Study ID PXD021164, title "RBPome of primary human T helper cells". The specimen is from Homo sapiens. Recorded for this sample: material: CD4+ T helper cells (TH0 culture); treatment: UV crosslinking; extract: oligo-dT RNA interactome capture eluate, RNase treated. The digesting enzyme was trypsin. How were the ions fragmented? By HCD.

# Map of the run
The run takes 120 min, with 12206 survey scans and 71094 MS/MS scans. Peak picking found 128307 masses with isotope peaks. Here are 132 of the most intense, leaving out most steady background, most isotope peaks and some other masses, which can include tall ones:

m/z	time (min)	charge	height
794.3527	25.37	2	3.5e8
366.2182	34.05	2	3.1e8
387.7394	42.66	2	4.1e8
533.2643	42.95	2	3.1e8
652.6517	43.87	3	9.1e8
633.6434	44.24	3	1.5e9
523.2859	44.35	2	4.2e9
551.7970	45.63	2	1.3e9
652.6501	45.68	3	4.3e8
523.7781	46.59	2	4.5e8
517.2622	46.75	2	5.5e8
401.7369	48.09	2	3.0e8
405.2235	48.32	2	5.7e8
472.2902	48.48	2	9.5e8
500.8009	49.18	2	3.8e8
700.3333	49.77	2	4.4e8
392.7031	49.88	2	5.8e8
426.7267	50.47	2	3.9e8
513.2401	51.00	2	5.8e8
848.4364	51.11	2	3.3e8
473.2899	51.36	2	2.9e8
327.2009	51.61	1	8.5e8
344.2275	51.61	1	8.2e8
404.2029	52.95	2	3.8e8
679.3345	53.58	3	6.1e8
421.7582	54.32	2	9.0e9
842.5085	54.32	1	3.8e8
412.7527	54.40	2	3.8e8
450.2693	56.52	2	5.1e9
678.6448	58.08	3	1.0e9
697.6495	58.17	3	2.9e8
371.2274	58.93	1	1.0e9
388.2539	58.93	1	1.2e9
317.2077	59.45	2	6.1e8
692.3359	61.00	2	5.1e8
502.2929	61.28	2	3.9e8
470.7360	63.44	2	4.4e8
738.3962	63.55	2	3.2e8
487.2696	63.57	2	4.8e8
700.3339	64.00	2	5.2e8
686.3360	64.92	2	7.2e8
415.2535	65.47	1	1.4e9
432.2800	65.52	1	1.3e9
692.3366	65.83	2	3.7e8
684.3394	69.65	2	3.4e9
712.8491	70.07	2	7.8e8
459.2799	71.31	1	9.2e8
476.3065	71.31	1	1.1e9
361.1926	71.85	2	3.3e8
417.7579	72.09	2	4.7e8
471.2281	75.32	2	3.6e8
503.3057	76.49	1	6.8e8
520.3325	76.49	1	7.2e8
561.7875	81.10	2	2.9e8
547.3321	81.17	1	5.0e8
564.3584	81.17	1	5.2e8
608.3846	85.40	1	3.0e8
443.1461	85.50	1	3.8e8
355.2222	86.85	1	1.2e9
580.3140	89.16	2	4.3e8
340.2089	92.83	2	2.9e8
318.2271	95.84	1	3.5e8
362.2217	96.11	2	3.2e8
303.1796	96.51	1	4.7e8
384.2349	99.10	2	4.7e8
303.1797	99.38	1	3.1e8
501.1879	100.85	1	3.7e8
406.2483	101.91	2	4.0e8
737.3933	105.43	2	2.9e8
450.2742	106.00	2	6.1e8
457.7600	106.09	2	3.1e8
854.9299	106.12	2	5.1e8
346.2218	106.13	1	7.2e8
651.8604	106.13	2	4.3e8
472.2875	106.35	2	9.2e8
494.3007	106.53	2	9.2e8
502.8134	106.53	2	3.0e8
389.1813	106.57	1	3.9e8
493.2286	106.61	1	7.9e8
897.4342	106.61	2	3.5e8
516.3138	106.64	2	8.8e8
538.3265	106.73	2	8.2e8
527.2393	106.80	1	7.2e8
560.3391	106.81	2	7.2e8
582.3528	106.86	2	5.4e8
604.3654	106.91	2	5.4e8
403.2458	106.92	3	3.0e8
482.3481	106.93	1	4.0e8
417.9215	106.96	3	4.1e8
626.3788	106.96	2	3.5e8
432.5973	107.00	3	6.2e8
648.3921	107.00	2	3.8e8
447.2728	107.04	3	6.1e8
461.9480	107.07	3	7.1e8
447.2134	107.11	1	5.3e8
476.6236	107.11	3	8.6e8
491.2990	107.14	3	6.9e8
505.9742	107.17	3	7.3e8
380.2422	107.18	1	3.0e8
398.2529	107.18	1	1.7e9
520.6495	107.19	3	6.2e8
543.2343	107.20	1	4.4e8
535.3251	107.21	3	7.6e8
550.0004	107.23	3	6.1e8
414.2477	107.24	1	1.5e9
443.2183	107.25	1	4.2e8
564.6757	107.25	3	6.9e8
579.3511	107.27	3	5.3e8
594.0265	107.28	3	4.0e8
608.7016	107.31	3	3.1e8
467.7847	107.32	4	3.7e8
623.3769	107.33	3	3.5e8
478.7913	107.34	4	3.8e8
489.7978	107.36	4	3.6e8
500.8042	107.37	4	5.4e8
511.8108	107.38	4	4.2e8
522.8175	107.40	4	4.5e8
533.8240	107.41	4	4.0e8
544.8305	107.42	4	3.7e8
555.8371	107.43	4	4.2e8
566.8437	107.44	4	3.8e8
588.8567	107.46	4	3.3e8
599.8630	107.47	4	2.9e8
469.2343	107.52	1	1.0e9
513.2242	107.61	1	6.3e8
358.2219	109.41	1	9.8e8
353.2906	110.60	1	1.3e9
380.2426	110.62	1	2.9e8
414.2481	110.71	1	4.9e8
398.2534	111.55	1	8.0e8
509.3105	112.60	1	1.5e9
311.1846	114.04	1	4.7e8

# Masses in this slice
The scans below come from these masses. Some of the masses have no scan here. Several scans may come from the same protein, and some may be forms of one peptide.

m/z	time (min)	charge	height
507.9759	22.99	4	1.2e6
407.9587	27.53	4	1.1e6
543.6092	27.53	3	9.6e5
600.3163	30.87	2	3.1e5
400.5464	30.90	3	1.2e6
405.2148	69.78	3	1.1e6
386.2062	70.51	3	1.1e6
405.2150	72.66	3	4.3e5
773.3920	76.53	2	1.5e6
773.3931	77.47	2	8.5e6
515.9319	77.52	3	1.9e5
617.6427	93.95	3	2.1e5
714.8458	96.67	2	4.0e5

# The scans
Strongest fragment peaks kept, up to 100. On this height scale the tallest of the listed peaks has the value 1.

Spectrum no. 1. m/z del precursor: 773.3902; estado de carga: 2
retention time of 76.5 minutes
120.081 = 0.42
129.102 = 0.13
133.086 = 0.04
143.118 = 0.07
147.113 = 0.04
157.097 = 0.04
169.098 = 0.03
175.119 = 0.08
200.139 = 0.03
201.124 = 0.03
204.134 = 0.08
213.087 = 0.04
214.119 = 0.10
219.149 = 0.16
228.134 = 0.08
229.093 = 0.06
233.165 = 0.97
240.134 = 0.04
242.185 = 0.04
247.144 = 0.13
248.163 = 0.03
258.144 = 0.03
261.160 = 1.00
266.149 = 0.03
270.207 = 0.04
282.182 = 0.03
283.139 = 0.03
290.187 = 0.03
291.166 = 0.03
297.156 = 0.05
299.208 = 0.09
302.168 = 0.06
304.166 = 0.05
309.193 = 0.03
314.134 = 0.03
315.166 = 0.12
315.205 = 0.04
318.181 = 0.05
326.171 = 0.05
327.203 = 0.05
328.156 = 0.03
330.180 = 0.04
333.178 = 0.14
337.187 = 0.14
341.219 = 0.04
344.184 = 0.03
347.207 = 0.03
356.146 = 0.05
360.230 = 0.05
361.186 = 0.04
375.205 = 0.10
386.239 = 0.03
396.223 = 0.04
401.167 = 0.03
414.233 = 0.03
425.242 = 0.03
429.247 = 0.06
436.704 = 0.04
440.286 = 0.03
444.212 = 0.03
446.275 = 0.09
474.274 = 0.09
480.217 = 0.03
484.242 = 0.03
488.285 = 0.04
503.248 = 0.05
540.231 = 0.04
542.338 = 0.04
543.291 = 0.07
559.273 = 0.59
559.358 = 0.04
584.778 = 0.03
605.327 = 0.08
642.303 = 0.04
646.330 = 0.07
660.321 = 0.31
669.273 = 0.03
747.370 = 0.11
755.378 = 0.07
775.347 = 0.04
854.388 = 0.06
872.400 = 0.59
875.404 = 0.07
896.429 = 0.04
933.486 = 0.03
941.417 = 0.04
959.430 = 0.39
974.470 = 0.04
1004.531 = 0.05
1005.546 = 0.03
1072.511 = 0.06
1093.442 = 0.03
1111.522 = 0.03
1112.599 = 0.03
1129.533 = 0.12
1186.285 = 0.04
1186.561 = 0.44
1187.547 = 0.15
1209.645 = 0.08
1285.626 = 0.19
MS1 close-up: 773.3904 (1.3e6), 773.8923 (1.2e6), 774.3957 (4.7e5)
Peptide: IFVGGLSPDTPEE(+57.02)K
Confidence in the match: 75%
Source protein: Heterogeneous nuclear ribonucleoprotein D0 (HNRNPD, Q14103), if the peptide is right
Peak assignments: 120.081 Imm-F | 129.102 y1-H2O | 147.113 y1 | 157.097 int. VG | 201.124 int. LS | 213.087 int. PD | 214.119 int. VGG | 219.149 int. FV-CO | 228.134 int. GGL | 233.165 a2 | 240.134 int. GLS-H2O | 247.144 int. FV | 258.144 int. GLS | 261.160 b2 | 304.166 int. FVG | 314.134 int. PDT | 315.166 y2-H2O | 327.203 int. VGGL | 333.178 y2 | 360.230 b3 | 361.186 int. FVGG | 401.167 int. SPDT | 436.704 y7++ | 444.212 y3-H2O | 446.275 a5 | 474.274 b5 | 480.217 y8++ | 540.231 int. PDTPE | 559.273 y4 | 584.778 y11-H2O++ | 642.303 y5-H2O | 660.321 y5 | 775.347 y6 | 854.388 y7-H2O | 872.400 y7 | 941.417 y8-H2O | 959.430 y8 | 1072.511 y9 | 1111.522 y10-H2O | 1129.533 y10 | 1186.561 y11 | 1285.626 y12

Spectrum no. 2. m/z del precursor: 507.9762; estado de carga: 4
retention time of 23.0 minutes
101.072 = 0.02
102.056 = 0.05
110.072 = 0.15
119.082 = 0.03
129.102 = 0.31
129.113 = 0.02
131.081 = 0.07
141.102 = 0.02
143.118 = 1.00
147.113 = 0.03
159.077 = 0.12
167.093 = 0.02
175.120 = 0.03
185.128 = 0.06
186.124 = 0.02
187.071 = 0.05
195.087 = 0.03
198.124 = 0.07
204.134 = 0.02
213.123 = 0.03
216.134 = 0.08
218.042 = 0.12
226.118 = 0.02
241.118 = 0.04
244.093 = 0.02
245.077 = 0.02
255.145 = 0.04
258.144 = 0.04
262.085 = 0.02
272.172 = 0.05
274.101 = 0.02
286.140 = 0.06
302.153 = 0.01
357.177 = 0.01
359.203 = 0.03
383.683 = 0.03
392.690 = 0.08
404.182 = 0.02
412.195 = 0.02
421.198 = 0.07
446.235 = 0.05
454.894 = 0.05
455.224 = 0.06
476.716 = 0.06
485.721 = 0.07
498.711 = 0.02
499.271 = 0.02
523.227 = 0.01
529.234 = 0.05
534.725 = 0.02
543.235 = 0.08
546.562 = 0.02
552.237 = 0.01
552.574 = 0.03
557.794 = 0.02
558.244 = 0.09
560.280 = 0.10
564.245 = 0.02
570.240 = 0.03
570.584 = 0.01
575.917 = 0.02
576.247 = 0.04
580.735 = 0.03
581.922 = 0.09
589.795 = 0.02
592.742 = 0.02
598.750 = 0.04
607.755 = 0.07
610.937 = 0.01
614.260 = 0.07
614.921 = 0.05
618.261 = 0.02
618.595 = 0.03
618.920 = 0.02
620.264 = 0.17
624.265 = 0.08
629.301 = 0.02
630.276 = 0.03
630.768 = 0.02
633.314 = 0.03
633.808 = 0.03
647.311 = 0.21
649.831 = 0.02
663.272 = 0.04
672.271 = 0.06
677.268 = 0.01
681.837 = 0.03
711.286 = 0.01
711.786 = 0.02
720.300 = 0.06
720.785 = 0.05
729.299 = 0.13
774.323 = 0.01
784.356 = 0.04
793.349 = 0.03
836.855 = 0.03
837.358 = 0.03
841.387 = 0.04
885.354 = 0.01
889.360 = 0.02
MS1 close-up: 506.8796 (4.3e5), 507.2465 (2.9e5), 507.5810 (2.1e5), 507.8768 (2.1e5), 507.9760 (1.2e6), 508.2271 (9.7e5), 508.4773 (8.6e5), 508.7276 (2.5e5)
Peptide: (+57.02)-IDASKNEEDEGHSNSSPR
Confidence in the match: 70%
Other possibilities: ID(+57.02)ASKNEEDEGHSNSSPR [15%]
Too few site-determining ions to place the modification firmly.
Source protein: Heterogeneous nuclear ribonucleoprotein D0 (HNRNPD, Q14103)
Peak assignments (top candidate): 102.056 Imm-E | 110.072 Imm-H | 129.113 Imm-R | 131.081 int. AS-CO | 143.118 a1 | 159.077 int. AS | 167.093 int. GH-CO | 175.120 y1 | 187.071 int. DA | 195.087 int. GH | 198.124 int. SK-H2O | 216.134 int. SK | 244.093 int. NE | 245.077 int. ED | 255.145 y2-NH3 | 258.144 a2 | 272.172 y2 | 274.101 int. DAS | 286.140 b2 | 357.177 b3 | 359.203 y3 | 383.683 y7-H2O++ | 392.690 y7++ | 412.195 y8-H2O++ | 421.198 y8++ | 446.235 y4 | 476.716 y9-H2O++ | 485.721 y9++ | 529.234 y14+++ | 534.725 y10-NH3++ | 543.235 y10++ | 558.244 y15+++ | 560.280 y5 | 581.922 y16+++ | 598.750 y11-H2O++ | 607.755 y11++ | 614.260 b11-H2O++ | 620.264 y17+++ | 629.301 y6-H2O | 630.276 y6-NH3 | 647.311 y6 | 663.272 y12-H2O++ | 672.271 y12++ | 720.300 y13-H2O++ | 720.785 y13-NH3++ | 729.299 y13++ | 793.349 y14++ | 836.855 y15++ | 837.358 y15++ M+1 | 841.387 y8

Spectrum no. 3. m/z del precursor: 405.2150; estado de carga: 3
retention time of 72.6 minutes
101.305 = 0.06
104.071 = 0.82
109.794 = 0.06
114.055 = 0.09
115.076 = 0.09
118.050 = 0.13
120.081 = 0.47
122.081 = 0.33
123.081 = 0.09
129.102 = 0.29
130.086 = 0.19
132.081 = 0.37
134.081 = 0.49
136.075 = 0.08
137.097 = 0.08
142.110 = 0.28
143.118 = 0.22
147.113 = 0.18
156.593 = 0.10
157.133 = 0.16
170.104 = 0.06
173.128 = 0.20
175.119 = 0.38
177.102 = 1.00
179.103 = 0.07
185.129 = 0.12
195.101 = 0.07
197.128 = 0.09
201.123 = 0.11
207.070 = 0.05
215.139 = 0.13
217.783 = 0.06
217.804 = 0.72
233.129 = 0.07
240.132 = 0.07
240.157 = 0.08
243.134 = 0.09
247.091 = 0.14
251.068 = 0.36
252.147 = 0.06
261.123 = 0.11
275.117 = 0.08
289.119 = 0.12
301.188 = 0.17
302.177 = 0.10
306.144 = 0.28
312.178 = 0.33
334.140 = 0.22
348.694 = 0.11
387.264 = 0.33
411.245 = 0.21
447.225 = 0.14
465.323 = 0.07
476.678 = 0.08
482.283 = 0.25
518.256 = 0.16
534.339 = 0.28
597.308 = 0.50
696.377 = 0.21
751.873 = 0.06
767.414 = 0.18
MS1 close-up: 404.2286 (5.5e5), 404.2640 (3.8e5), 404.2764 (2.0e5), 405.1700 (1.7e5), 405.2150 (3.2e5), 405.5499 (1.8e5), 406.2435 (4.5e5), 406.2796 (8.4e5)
Peptide: (+57.02)-FELAVDAVHR
Confidence in the match: 55%
Other possibilities: FE(+57.02)LAVDAVHR [20%]
Too few site-determining ions to place the modification firmly.
Source protein: Ataxin-2-like protein (ATXN2L, Q8WWM7), if the peptide is right
Peak assignments (top candidate): 120.081 Imm-F | 156.593 y2++ | 175.119 y1 | 177.102 a1 | 233.129 y4-NH3++ | 306.144 a2 | 312.178 y2 | 334.140 b2 | 348.694 y6++ | 411.245 y3 | 447.225 b3 | 482.283 y4 | 518.256 b4 | 597.308 y5 | 696.377 y6 | 767.414 y7

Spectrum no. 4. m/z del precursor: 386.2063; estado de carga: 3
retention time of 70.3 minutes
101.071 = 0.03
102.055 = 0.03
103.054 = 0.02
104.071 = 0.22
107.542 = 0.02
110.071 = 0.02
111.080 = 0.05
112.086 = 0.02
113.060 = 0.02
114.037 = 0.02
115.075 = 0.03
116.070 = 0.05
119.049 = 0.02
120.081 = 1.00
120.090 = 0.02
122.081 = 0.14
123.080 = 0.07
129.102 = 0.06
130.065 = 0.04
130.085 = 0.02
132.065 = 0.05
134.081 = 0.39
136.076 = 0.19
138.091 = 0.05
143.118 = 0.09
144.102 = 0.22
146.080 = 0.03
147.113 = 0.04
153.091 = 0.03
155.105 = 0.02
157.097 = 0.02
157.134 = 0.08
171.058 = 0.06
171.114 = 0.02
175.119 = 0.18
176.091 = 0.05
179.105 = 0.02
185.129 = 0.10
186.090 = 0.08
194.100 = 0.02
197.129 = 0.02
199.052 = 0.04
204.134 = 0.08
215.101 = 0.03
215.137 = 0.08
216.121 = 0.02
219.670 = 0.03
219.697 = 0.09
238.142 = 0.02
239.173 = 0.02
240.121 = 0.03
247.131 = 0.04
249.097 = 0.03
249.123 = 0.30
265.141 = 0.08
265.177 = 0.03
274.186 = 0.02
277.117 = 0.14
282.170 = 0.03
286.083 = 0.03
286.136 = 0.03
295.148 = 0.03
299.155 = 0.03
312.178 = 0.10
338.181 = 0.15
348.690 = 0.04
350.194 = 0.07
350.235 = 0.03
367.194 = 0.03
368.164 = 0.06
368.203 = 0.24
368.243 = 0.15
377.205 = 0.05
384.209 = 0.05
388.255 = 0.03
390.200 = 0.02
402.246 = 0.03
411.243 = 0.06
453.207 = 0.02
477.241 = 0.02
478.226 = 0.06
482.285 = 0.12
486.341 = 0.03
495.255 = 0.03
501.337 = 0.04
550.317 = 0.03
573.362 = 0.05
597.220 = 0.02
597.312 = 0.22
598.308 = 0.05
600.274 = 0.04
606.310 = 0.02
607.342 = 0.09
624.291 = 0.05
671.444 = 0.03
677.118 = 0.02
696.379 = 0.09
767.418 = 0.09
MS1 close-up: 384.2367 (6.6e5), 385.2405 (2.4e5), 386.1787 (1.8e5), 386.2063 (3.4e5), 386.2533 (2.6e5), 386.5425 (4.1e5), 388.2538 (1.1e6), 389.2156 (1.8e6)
Peptide: FELAVDAVHR
Confidence in the match: 90%
Source protein: Ataxin-2-like protein (ATXN2L, Q8WWM7)
Peak assignments: 102.055 Imm-E | 110.071 Imm-H | 112.086 Imm-R-NH3 | 120.081 Imm-F | 175.119 y1 | 249.123 a2 | 277.117 b2 | 286.136 int. AVD | 295.148 y2-NH3 | 299.155 y5++ | 312.178 y2 | 348.690 y6++ | 384.209 y7++ | 390.200 b3 | 411.243 y3 | 482.285 y4 | 597.312 y5 | 696.379 y6 | 767.418 y7

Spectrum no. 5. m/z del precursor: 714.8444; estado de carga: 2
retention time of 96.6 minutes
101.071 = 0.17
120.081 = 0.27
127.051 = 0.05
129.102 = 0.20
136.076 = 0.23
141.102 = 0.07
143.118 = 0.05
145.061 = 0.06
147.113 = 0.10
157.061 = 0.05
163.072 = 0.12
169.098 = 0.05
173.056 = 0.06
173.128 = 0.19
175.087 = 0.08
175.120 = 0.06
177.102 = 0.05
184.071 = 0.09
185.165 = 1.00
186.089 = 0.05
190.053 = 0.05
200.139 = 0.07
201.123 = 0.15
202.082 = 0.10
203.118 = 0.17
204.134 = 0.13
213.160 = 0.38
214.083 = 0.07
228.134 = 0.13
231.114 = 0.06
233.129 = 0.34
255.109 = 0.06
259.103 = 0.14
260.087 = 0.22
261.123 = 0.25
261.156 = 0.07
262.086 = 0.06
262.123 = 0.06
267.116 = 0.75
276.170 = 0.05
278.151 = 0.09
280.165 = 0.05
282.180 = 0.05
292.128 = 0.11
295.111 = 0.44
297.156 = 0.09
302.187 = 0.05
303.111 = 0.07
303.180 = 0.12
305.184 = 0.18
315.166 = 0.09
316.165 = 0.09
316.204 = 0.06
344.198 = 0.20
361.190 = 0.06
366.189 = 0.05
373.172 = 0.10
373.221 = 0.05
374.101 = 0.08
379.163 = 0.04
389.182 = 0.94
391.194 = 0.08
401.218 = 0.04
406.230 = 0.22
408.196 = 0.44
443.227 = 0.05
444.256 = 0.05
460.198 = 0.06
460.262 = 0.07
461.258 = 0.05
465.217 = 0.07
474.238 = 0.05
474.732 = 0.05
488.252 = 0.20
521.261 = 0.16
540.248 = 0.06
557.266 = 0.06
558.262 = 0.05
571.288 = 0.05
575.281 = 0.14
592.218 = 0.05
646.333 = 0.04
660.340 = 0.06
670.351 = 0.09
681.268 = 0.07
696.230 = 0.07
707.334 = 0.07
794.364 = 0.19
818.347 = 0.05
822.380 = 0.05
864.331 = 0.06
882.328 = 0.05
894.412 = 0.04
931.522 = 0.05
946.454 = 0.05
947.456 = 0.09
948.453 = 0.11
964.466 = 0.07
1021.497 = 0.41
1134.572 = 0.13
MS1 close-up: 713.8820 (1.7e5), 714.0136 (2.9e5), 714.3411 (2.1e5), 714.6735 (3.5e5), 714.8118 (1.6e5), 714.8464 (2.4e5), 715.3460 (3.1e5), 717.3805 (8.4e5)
Peptide: unidentified

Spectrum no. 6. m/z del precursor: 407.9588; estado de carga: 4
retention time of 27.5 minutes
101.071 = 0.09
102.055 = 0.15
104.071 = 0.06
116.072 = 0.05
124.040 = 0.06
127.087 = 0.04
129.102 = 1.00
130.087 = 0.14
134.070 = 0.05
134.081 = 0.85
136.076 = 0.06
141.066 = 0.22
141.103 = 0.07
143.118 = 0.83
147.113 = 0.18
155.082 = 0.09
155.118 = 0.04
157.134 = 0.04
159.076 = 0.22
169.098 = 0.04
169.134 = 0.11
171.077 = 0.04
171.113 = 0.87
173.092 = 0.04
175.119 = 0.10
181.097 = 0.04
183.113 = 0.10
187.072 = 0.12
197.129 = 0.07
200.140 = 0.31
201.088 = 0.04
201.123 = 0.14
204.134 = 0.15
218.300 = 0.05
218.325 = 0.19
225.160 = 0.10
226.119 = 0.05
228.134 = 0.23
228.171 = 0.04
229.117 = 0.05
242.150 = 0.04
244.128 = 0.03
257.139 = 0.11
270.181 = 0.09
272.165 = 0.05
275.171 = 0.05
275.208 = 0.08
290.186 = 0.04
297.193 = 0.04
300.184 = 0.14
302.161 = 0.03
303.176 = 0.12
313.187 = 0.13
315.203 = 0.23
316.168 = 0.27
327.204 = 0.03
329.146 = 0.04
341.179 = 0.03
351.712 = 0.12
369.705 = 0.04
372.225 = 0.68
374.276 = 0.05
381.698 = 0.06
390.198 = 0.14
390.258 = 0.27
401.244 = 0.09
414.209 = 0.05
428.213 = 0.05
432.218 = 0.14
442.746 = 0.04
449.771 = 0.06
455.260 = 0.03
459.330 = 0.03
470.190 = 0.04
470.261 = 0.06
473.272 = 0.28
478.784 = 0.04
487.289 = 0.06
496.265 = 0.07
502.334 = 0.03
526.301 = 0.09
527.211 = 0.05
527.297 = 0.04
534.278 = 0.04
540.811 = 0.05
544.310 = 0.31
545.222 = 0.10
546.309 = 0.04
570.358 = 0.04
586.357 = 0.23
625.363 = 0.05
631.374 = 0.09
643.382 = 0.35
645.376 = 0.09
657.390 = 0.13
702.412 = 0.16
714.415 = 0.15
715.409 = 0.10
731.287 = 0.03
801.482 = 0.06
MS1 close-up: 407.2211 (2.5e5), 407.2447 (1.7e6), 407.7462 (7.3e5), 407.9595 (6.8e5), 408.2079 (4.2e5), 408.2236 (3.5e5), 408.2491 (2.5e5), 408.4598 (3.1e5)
Peptide: GEDKDEGPVAEQVKK
Confidence in the match: 90%
Source protein: Ataxin-2-like protein (ATXN2L, Q8WWM7)
Peak assignments: 101.071 Imm-Q | 102.055 Imm-E | 129.102 y1-H2O | 130.087 y1-NH3 | 147.113 y1 | 159.076 a2 | 187.072 b2 | 275.208 y2 | 300.184 y8+++ | 351.712 y6++ | 374.276 y3 | 401.244 y7++ | 449.771 y8++ | 502.334 y4 | 527.211 b5-H2O | 545.222 b5 | 631.374 y5 | 702.412 y6 | 731.287 b7 | 801.482 y7

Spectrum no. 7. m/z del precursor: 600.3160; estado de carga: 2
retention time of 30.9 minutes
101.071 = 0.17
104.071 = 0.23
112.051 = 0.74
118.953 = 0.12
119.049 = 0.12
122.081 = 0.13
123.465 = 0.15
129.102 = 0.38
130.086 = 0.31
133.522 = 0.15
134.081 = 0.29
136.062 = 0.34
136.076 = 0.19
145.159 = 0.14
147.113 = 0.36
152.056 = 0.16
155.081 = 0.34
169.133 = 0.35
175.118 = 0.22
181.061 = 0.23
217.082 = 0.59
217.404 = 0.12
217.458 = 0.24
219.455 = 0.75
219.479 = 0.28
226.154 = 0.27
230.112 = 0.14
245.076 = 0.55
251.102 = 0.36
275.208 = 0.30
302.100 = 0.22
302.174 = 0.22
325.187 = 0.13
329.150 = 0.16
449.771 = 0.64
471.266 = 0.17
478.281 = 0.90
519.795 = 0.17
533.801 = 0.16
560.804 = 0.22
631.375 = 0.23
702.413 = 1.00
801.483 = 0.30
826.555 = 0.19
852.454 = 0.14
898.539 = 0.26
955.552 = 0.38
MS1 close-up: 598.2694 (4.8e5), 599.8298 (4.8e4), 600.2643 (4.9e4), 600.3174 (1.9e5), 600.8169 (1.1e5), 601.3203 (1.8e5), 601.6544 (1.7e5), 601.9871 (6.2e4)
Compared with scan 6, this peptide measures about 429.19 Da lighter. The peaks in common include that scan's y1, y2, y5, y6, y7 and y8++. Shifted by that mass: scan 6's b7 to 302.100 (b3 here).
Peptide: DEGPVAEQVKK
Confidence in the match: 99%
Source protein: Ataxin-2-like protein (ATXN2L, Q8WWM7)
Peak assignments: 101.071 Imm-Q | 129.102 y1-H2O | 130.086 y1-NH3 | 147.113 y1 | 155.081 int. GP | 217.082 a2 | 245.076 b2 | 275.208 y2 | 302.100 b3 | 325.187 int. GPVA | 449.771 y8++ | 478.281 y9++ | 533.801 y10-H2O++ | 631.375 y5 | 702.413 y6 | 801.483 y7 | 898.539 y8 | 955.552 y9

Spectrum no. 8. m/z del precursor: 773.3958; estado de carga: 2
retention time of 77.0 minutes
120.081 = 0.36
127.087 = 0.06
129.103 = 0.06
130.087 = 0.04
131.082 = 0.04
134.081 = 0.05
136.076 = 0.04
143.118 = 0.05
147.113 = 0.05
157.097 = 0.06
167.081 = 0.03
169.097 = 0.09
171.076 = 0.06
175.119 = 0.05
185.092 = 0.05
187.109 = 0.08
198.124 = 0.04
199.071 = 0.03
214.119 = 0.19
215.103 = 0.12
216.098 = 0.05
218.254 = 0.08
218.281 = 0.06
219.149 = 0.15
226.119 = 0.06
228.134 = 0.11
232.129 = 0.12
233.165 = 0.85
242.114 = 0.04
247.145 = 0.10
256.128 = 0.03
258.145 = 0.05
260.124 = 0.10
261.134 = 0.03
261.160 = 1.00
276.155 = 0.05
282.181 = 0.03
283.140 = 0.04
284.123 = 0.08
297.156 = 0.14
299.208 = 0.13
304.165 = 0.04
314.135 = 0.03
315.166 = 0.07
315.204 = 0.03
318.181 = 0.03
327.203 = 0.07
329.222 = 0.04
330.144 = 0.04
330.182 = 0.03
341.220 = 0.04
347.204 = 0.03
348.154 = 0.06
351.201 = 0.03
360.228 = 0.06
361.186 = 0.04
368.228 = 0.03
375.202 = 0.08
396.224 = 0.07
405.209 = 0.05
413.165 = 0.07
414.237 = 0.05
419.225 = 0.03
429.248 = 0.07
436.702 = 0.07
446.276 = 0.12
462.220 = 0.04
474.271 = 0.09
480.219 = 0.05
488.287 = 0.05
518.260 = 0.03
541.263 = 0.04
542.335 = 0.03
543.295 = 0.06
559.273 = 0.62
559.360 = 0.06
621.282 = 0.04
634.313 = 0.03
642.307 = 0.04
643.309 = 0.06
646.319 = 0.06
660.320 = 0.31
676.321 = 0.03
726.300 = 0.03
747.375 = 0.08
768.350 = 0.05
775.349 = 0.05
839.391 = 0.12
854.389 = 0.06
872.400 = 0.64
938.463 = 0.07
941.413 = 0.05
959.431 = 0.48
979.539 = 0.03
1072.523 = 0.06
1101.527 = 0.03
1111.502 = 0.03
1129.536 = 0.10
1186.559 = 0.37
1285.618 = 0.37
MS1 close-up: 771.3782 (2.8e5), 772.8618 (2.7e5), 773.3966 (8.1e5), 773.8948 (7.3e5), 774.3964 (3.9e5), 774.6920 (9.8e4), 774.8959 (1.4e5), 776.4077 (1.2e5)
Peptide: IFVGGLSPDTPE(+57.02)EK
Confidence in the match: 85%
Source protein: Heterogeneous nuclear ribonucleoprotein D0 (HNRNPD, Q14103)
Peak assignments: 120.081 Imm-F | 129.103 y1-H2O | 130.087 y1-NH3 | 147.113 y1 | 157.097 int. VG | 167.081 int. SP-H2O | 185.092 int. SP | 214.119 int. VGG | 219.149 int. FV-CO | 228.134 int. GGL | 233.165 a2 | 247.145 int. FV | 256.128 int. PE(+57.02)-CO | 258.145 y2-H2O | 261.160 b2 | 276.155 y2 | 284.123 int. PE(+57.02) | 304.165 int. FVG | 314.135 int. PDT | 315.166 int. GGLS | 327.203 int. VGGL | 360.228 b3 | 361.186 int. FVGG | 413.165 int. PE(+57.02)E | 436.702 y7++ | 446.276 a5 | 462.220 y3 | 474.271 b5 | 480.219 y8++ | 541.263 y4-H2O | 559.273 y4 | 634.313 y12-H2O++ | 642.307 y5-H2O | 660.320 y5 | 775.349 y6 | 854.389 y7-H2O | 872.400 y7 | 941.413 y8-H2O | 959.431 y8 | 1072.523 y9 | 1129.536 y10 | 1186.559 y11 | 1285.618 y12

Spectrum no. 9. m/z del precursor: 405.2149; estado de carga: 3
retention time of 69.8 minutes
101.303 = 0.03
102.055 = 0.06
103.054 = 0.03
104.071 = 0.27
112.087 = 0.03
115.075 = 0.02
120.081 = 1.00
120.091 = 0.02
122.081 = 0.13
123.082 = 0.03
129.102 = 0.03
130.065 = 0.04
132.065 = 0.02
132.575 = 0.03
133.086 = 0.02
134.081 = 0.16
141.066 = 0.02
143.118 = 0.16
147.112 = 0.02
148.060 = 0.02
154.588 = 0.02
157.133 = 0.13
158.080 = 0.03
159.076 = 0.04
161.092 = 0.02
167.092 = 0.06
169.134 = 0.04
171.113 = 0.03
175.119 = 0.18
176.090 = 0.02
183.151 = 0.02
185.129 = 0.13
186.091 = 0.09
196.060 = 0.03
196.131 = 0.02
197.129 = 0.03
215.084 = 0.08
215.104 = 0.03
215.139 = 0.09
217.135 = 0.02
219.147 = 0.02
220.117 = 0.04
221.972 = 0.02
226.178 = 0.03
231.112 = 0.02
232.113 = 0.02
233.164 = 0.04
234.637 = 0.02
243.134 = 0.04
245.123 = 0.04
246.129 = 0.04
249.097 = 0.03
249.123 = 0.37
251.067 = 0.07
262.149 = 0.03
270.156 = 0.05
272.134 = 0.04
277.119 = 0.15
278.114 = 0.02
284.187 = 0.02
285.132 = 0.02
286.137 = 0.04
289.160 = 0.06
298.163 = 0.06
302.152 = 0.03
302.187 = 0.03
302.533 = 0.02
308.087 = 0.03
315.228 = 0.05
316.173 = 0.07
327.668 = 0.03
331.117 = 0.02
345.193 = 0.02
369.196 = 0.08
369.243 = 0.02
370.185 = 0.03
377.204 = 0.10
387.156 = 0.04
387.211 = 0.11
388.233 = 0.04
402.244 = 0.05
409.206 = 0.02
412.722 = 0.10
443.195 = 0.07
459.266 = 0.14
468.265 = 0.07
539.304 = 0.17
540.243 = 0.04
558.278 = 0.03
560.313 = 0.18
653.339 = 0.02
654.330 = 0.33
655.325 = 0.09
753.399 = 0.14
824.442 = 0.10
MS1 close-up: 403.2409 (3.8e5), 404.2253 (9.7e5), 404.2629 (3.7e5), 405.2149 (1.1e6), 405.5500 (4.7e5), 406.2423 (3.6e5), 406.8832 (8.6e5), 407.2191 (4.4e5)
Relative to scan 4, the neutral mass is about 57.03 Da heavier. Recurring here: that scan's b2 and y1. Moved by the same mass, divided by the ion's charge: that scan's y2 to 369.196, y3 to 468.265, y4 to 539.304, y5 to 654.330, y5++ to 327.668.
Peptide: FELAVDAVH(+57.02)R
Confidence in the match: 90%
Source protein: Ataxin-2-like protein (ATXN2L, Q8WWM7)
Peak assignments: 102.055 Imm-E | 112.087 Imm-R-NH3 | 120.081 Imm-F | 143.118 int. AV-CO | 157.133 int. LA-CO | 171.113 int. AV | 175.119 y1 | 185.129 int. LA | 215.104 int. VD | 215.139 int. EL-CO | 234.637 y3++ | 243.134 int. EL | 249.123 a2 | 270.156 y4++ | 277.119 b2 | 286.137 int. AVD | 327.668 y5++ | 369.196 y2 | 377.204 y6++ | 412.722 y7++ | 468.265 y3 | 539.304 y4 | 560.313 b5 | 654.330 y5 | 753.399 y6 | 824.442 y7

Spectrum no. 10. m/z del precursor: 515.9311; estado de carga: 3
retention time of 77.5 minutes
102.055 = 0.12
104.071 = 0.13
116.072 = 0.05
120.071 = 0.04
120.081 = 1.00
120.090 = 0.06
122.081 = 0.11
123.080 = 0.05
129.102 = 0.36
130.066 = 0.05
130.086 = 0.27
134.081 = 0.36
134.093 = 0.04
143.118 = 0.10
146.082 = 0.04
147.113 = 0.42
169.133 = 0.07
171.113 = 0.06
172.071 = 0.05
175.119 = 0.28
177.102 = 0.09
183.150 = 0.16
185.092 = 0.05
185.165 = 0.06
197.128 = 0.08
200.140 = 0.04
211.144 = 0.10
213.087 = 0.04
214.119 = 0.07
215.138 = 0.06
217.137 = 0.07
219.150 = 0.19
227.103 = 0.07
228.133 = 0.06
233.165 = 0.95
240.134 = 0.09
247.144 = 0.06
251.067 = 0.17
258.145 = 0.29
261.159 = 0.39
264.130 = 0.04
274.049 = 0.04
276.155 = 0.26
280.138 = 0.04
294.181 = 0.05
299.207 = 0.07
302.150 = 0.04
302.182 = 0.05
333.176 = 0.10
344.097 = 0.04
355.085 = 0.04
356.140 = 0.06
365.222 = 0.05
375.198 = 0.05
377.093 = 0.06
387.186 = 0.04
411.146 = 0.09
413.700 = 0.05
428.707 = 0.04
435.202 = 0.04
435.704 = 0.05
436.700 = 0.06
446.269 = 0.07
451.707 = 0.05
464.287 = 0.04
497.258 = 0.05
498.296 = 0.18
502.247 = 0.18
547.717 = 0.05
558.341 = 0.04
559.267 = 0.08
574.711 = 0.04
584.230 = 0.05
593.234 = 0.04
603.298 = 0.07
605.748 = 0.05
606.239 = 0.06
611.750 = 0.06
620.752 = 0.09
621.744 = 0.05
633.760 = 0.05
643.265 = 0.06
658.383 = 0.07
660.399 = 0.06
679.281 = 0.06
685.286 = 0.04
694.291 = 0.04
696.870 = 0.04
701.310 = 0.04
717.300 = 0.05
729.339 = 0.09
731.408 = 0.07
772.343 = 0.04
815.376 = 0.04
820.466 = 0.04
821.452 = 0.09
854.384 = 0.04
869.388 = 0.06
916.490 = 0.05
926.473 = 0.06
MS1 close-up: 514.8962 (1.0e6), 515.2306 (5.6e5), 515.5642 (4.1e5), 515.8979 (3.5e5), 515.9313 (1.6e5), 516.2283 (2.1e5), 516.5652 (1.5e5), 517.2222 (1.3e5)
Peptide: IFVGGLSPD(+57.02)TPEEK
Confidence in the match: 20%
Other possibilities: (+57.02)-IFVGGLSPDTPEEK [15%]
Too few site-determining ions to place the modification firmly.
Source protein: Heterogeneous nuclear ribonucleoprotein D0 (HNRNPD, Q14103), if the peptide is right
Peak assignments (top candidate): 102.055 Imm-E | 120.081 Imm-F | 129.102 y1-H2O | 130.066 y2-NH3++ | 130.086 y1-NH3 | 147.113 y1 | 214.119 int. VGG | 228.133 int. GGL | 233.165 a2 | 258.145 y2-H2O | 261.159 b2 | 276.155 y2 | 302.150 y5++ | 387.186 y3-H2O | 436.700 y7++ | 502.247 y4 | 603.298 y5 | 854.384 y7-H2O

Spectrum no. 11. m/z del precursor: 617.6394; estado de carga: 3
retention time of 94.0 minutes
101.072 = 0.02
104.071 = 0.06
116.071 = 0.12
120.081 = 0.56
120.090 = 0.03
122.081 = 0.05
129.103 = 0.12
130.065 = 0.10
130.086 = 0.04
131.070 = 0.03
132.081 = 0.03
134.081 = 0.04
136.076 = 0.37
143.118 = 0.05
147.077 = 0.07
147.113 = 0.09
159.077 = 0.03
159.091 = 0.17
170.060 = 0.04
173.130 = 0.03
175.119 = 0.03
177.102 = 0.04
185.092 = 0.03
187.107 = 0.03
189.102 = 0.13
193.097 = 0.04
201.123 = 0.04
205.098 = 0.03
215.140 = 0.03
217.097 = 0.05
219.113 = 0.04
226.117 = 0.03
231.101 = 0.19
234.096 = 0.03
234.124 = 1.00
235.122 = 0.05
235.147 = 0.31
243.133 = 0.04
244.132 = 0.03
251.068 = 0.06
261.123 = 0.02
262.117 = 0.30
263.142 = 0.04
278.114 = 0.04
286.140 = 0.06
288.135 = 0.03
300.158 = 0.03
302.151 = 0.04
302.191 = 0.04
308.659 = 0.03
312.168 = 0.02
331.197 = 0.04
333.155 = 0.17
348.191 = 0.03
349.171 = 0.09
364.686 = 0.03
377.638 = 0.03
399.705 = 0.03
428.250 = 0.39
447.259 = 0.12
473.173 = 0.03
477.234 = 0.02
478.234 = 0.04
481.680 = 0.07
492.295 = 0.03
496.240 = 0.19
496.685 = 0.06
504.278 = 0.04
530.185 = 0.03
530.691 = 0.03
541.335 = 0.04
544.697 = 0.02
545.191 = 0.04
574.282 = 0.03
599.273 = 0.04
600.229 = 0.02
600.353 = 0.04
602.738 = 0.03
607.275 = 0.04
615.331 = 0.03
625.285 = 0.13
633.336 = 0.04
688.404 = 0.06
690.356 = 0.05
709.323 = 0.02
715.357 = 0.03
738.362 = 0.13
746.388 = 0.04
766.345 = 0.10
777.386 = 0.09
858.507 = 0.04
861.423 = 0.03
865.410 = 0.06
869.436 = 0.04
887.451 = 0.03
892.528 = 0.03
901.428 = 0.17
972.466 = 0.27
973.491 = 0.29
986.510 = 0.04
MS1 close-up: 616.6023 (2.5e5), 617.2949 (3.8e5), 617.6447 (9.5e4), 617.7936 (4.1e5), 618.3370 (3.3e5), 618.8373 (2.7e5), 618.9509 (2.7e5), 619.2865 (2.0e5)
Peptide: (+57.02)-M(+15.99)LHFLTAVVGSTC(+57.02)DVK
Confidence in the match: 20%
Other possibilities: M(+15.99)LH(+57.02)FLTAVVGSTC(+57.02)DVK [15%]
Too few site-determining ions to place the modification firmly.
Source protein: Ataxin-2-like protein (ATXN2L, Q8WWM7), if the peptide is right
Peak assignments (top candidate): 120.081 Imm-F | 129.103 y1-H2O | 130.086 y1-NH3 | 147.113 y1 | 261.123 y4++ | 399.705 b6-H2O++ | 615.331 b11++ | 690.356 y13-NH3++ | 709.323 y6 | 715.357 b5 | 766.345 y7 | 865.410 y8 | 869.436 b7-H2O | 887.451 b7 | 986.510 b8

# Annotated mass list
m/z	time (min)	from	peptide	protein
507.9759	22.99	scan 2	(+57.02)-IDASKNEEDEGHSNSSPR (site uncertain)	HNRNPD
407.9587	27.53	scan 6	GEDKDEGPVAEQVKK	ATXN2L
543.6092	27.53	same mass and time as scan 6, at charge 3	GEDKDEGPVAEQVKK	ATXN2L
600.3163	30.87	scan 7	DEGPVAEQVKK	ATXN2L
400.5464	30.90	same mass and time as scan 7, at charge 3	DEGPVAEQVKK	ATXN2L
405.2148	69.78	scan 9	FELAVDAVH(+57.02)R	ATXN2L
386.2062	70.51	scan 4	FELAVDAVHR	ATXN2L
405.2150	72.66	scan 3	(+57.02)-FELAVDAVHR (uncertain)	ATXN2L, if the peptide is right
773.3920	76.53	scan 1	IFVGGLSPDTPEE(+57.02)K (uncertain)	HNRNPD, if the peptide is right
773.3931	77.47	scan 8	IFVGGLSPDTPE(+57.02)EK	HNRNPD
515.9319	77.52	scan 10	IFVGGLSPD(+57.02)TPEEK (only a guess)	HNRNPD, if the peptide is right
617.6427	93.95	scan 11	(+57.02)-M(+15.99)LHFLTAVVGSTC(+57.02)DVK (only a guess)	ATXN2L, if the peptide is right
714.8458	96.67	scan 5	unassigned	-

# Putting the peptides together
- Scans 2 and 8: 2 peptides of Heterogeneous nuclear ribonucleoprotein D0 (HNRNPD, Q14103). These scans cover residues 68-85 and 184-197 of its 355 residues. Scans 1 and 10 may belong here too.
- Scans 4, 6, 7 and 9: 3 peptides of Ataxin-2-like protein (ATXN2L, Q8WWM7). These scans cover residues 156-165 and 642-656 of its 1075 residues. Scans 3 and 11 may belong here too.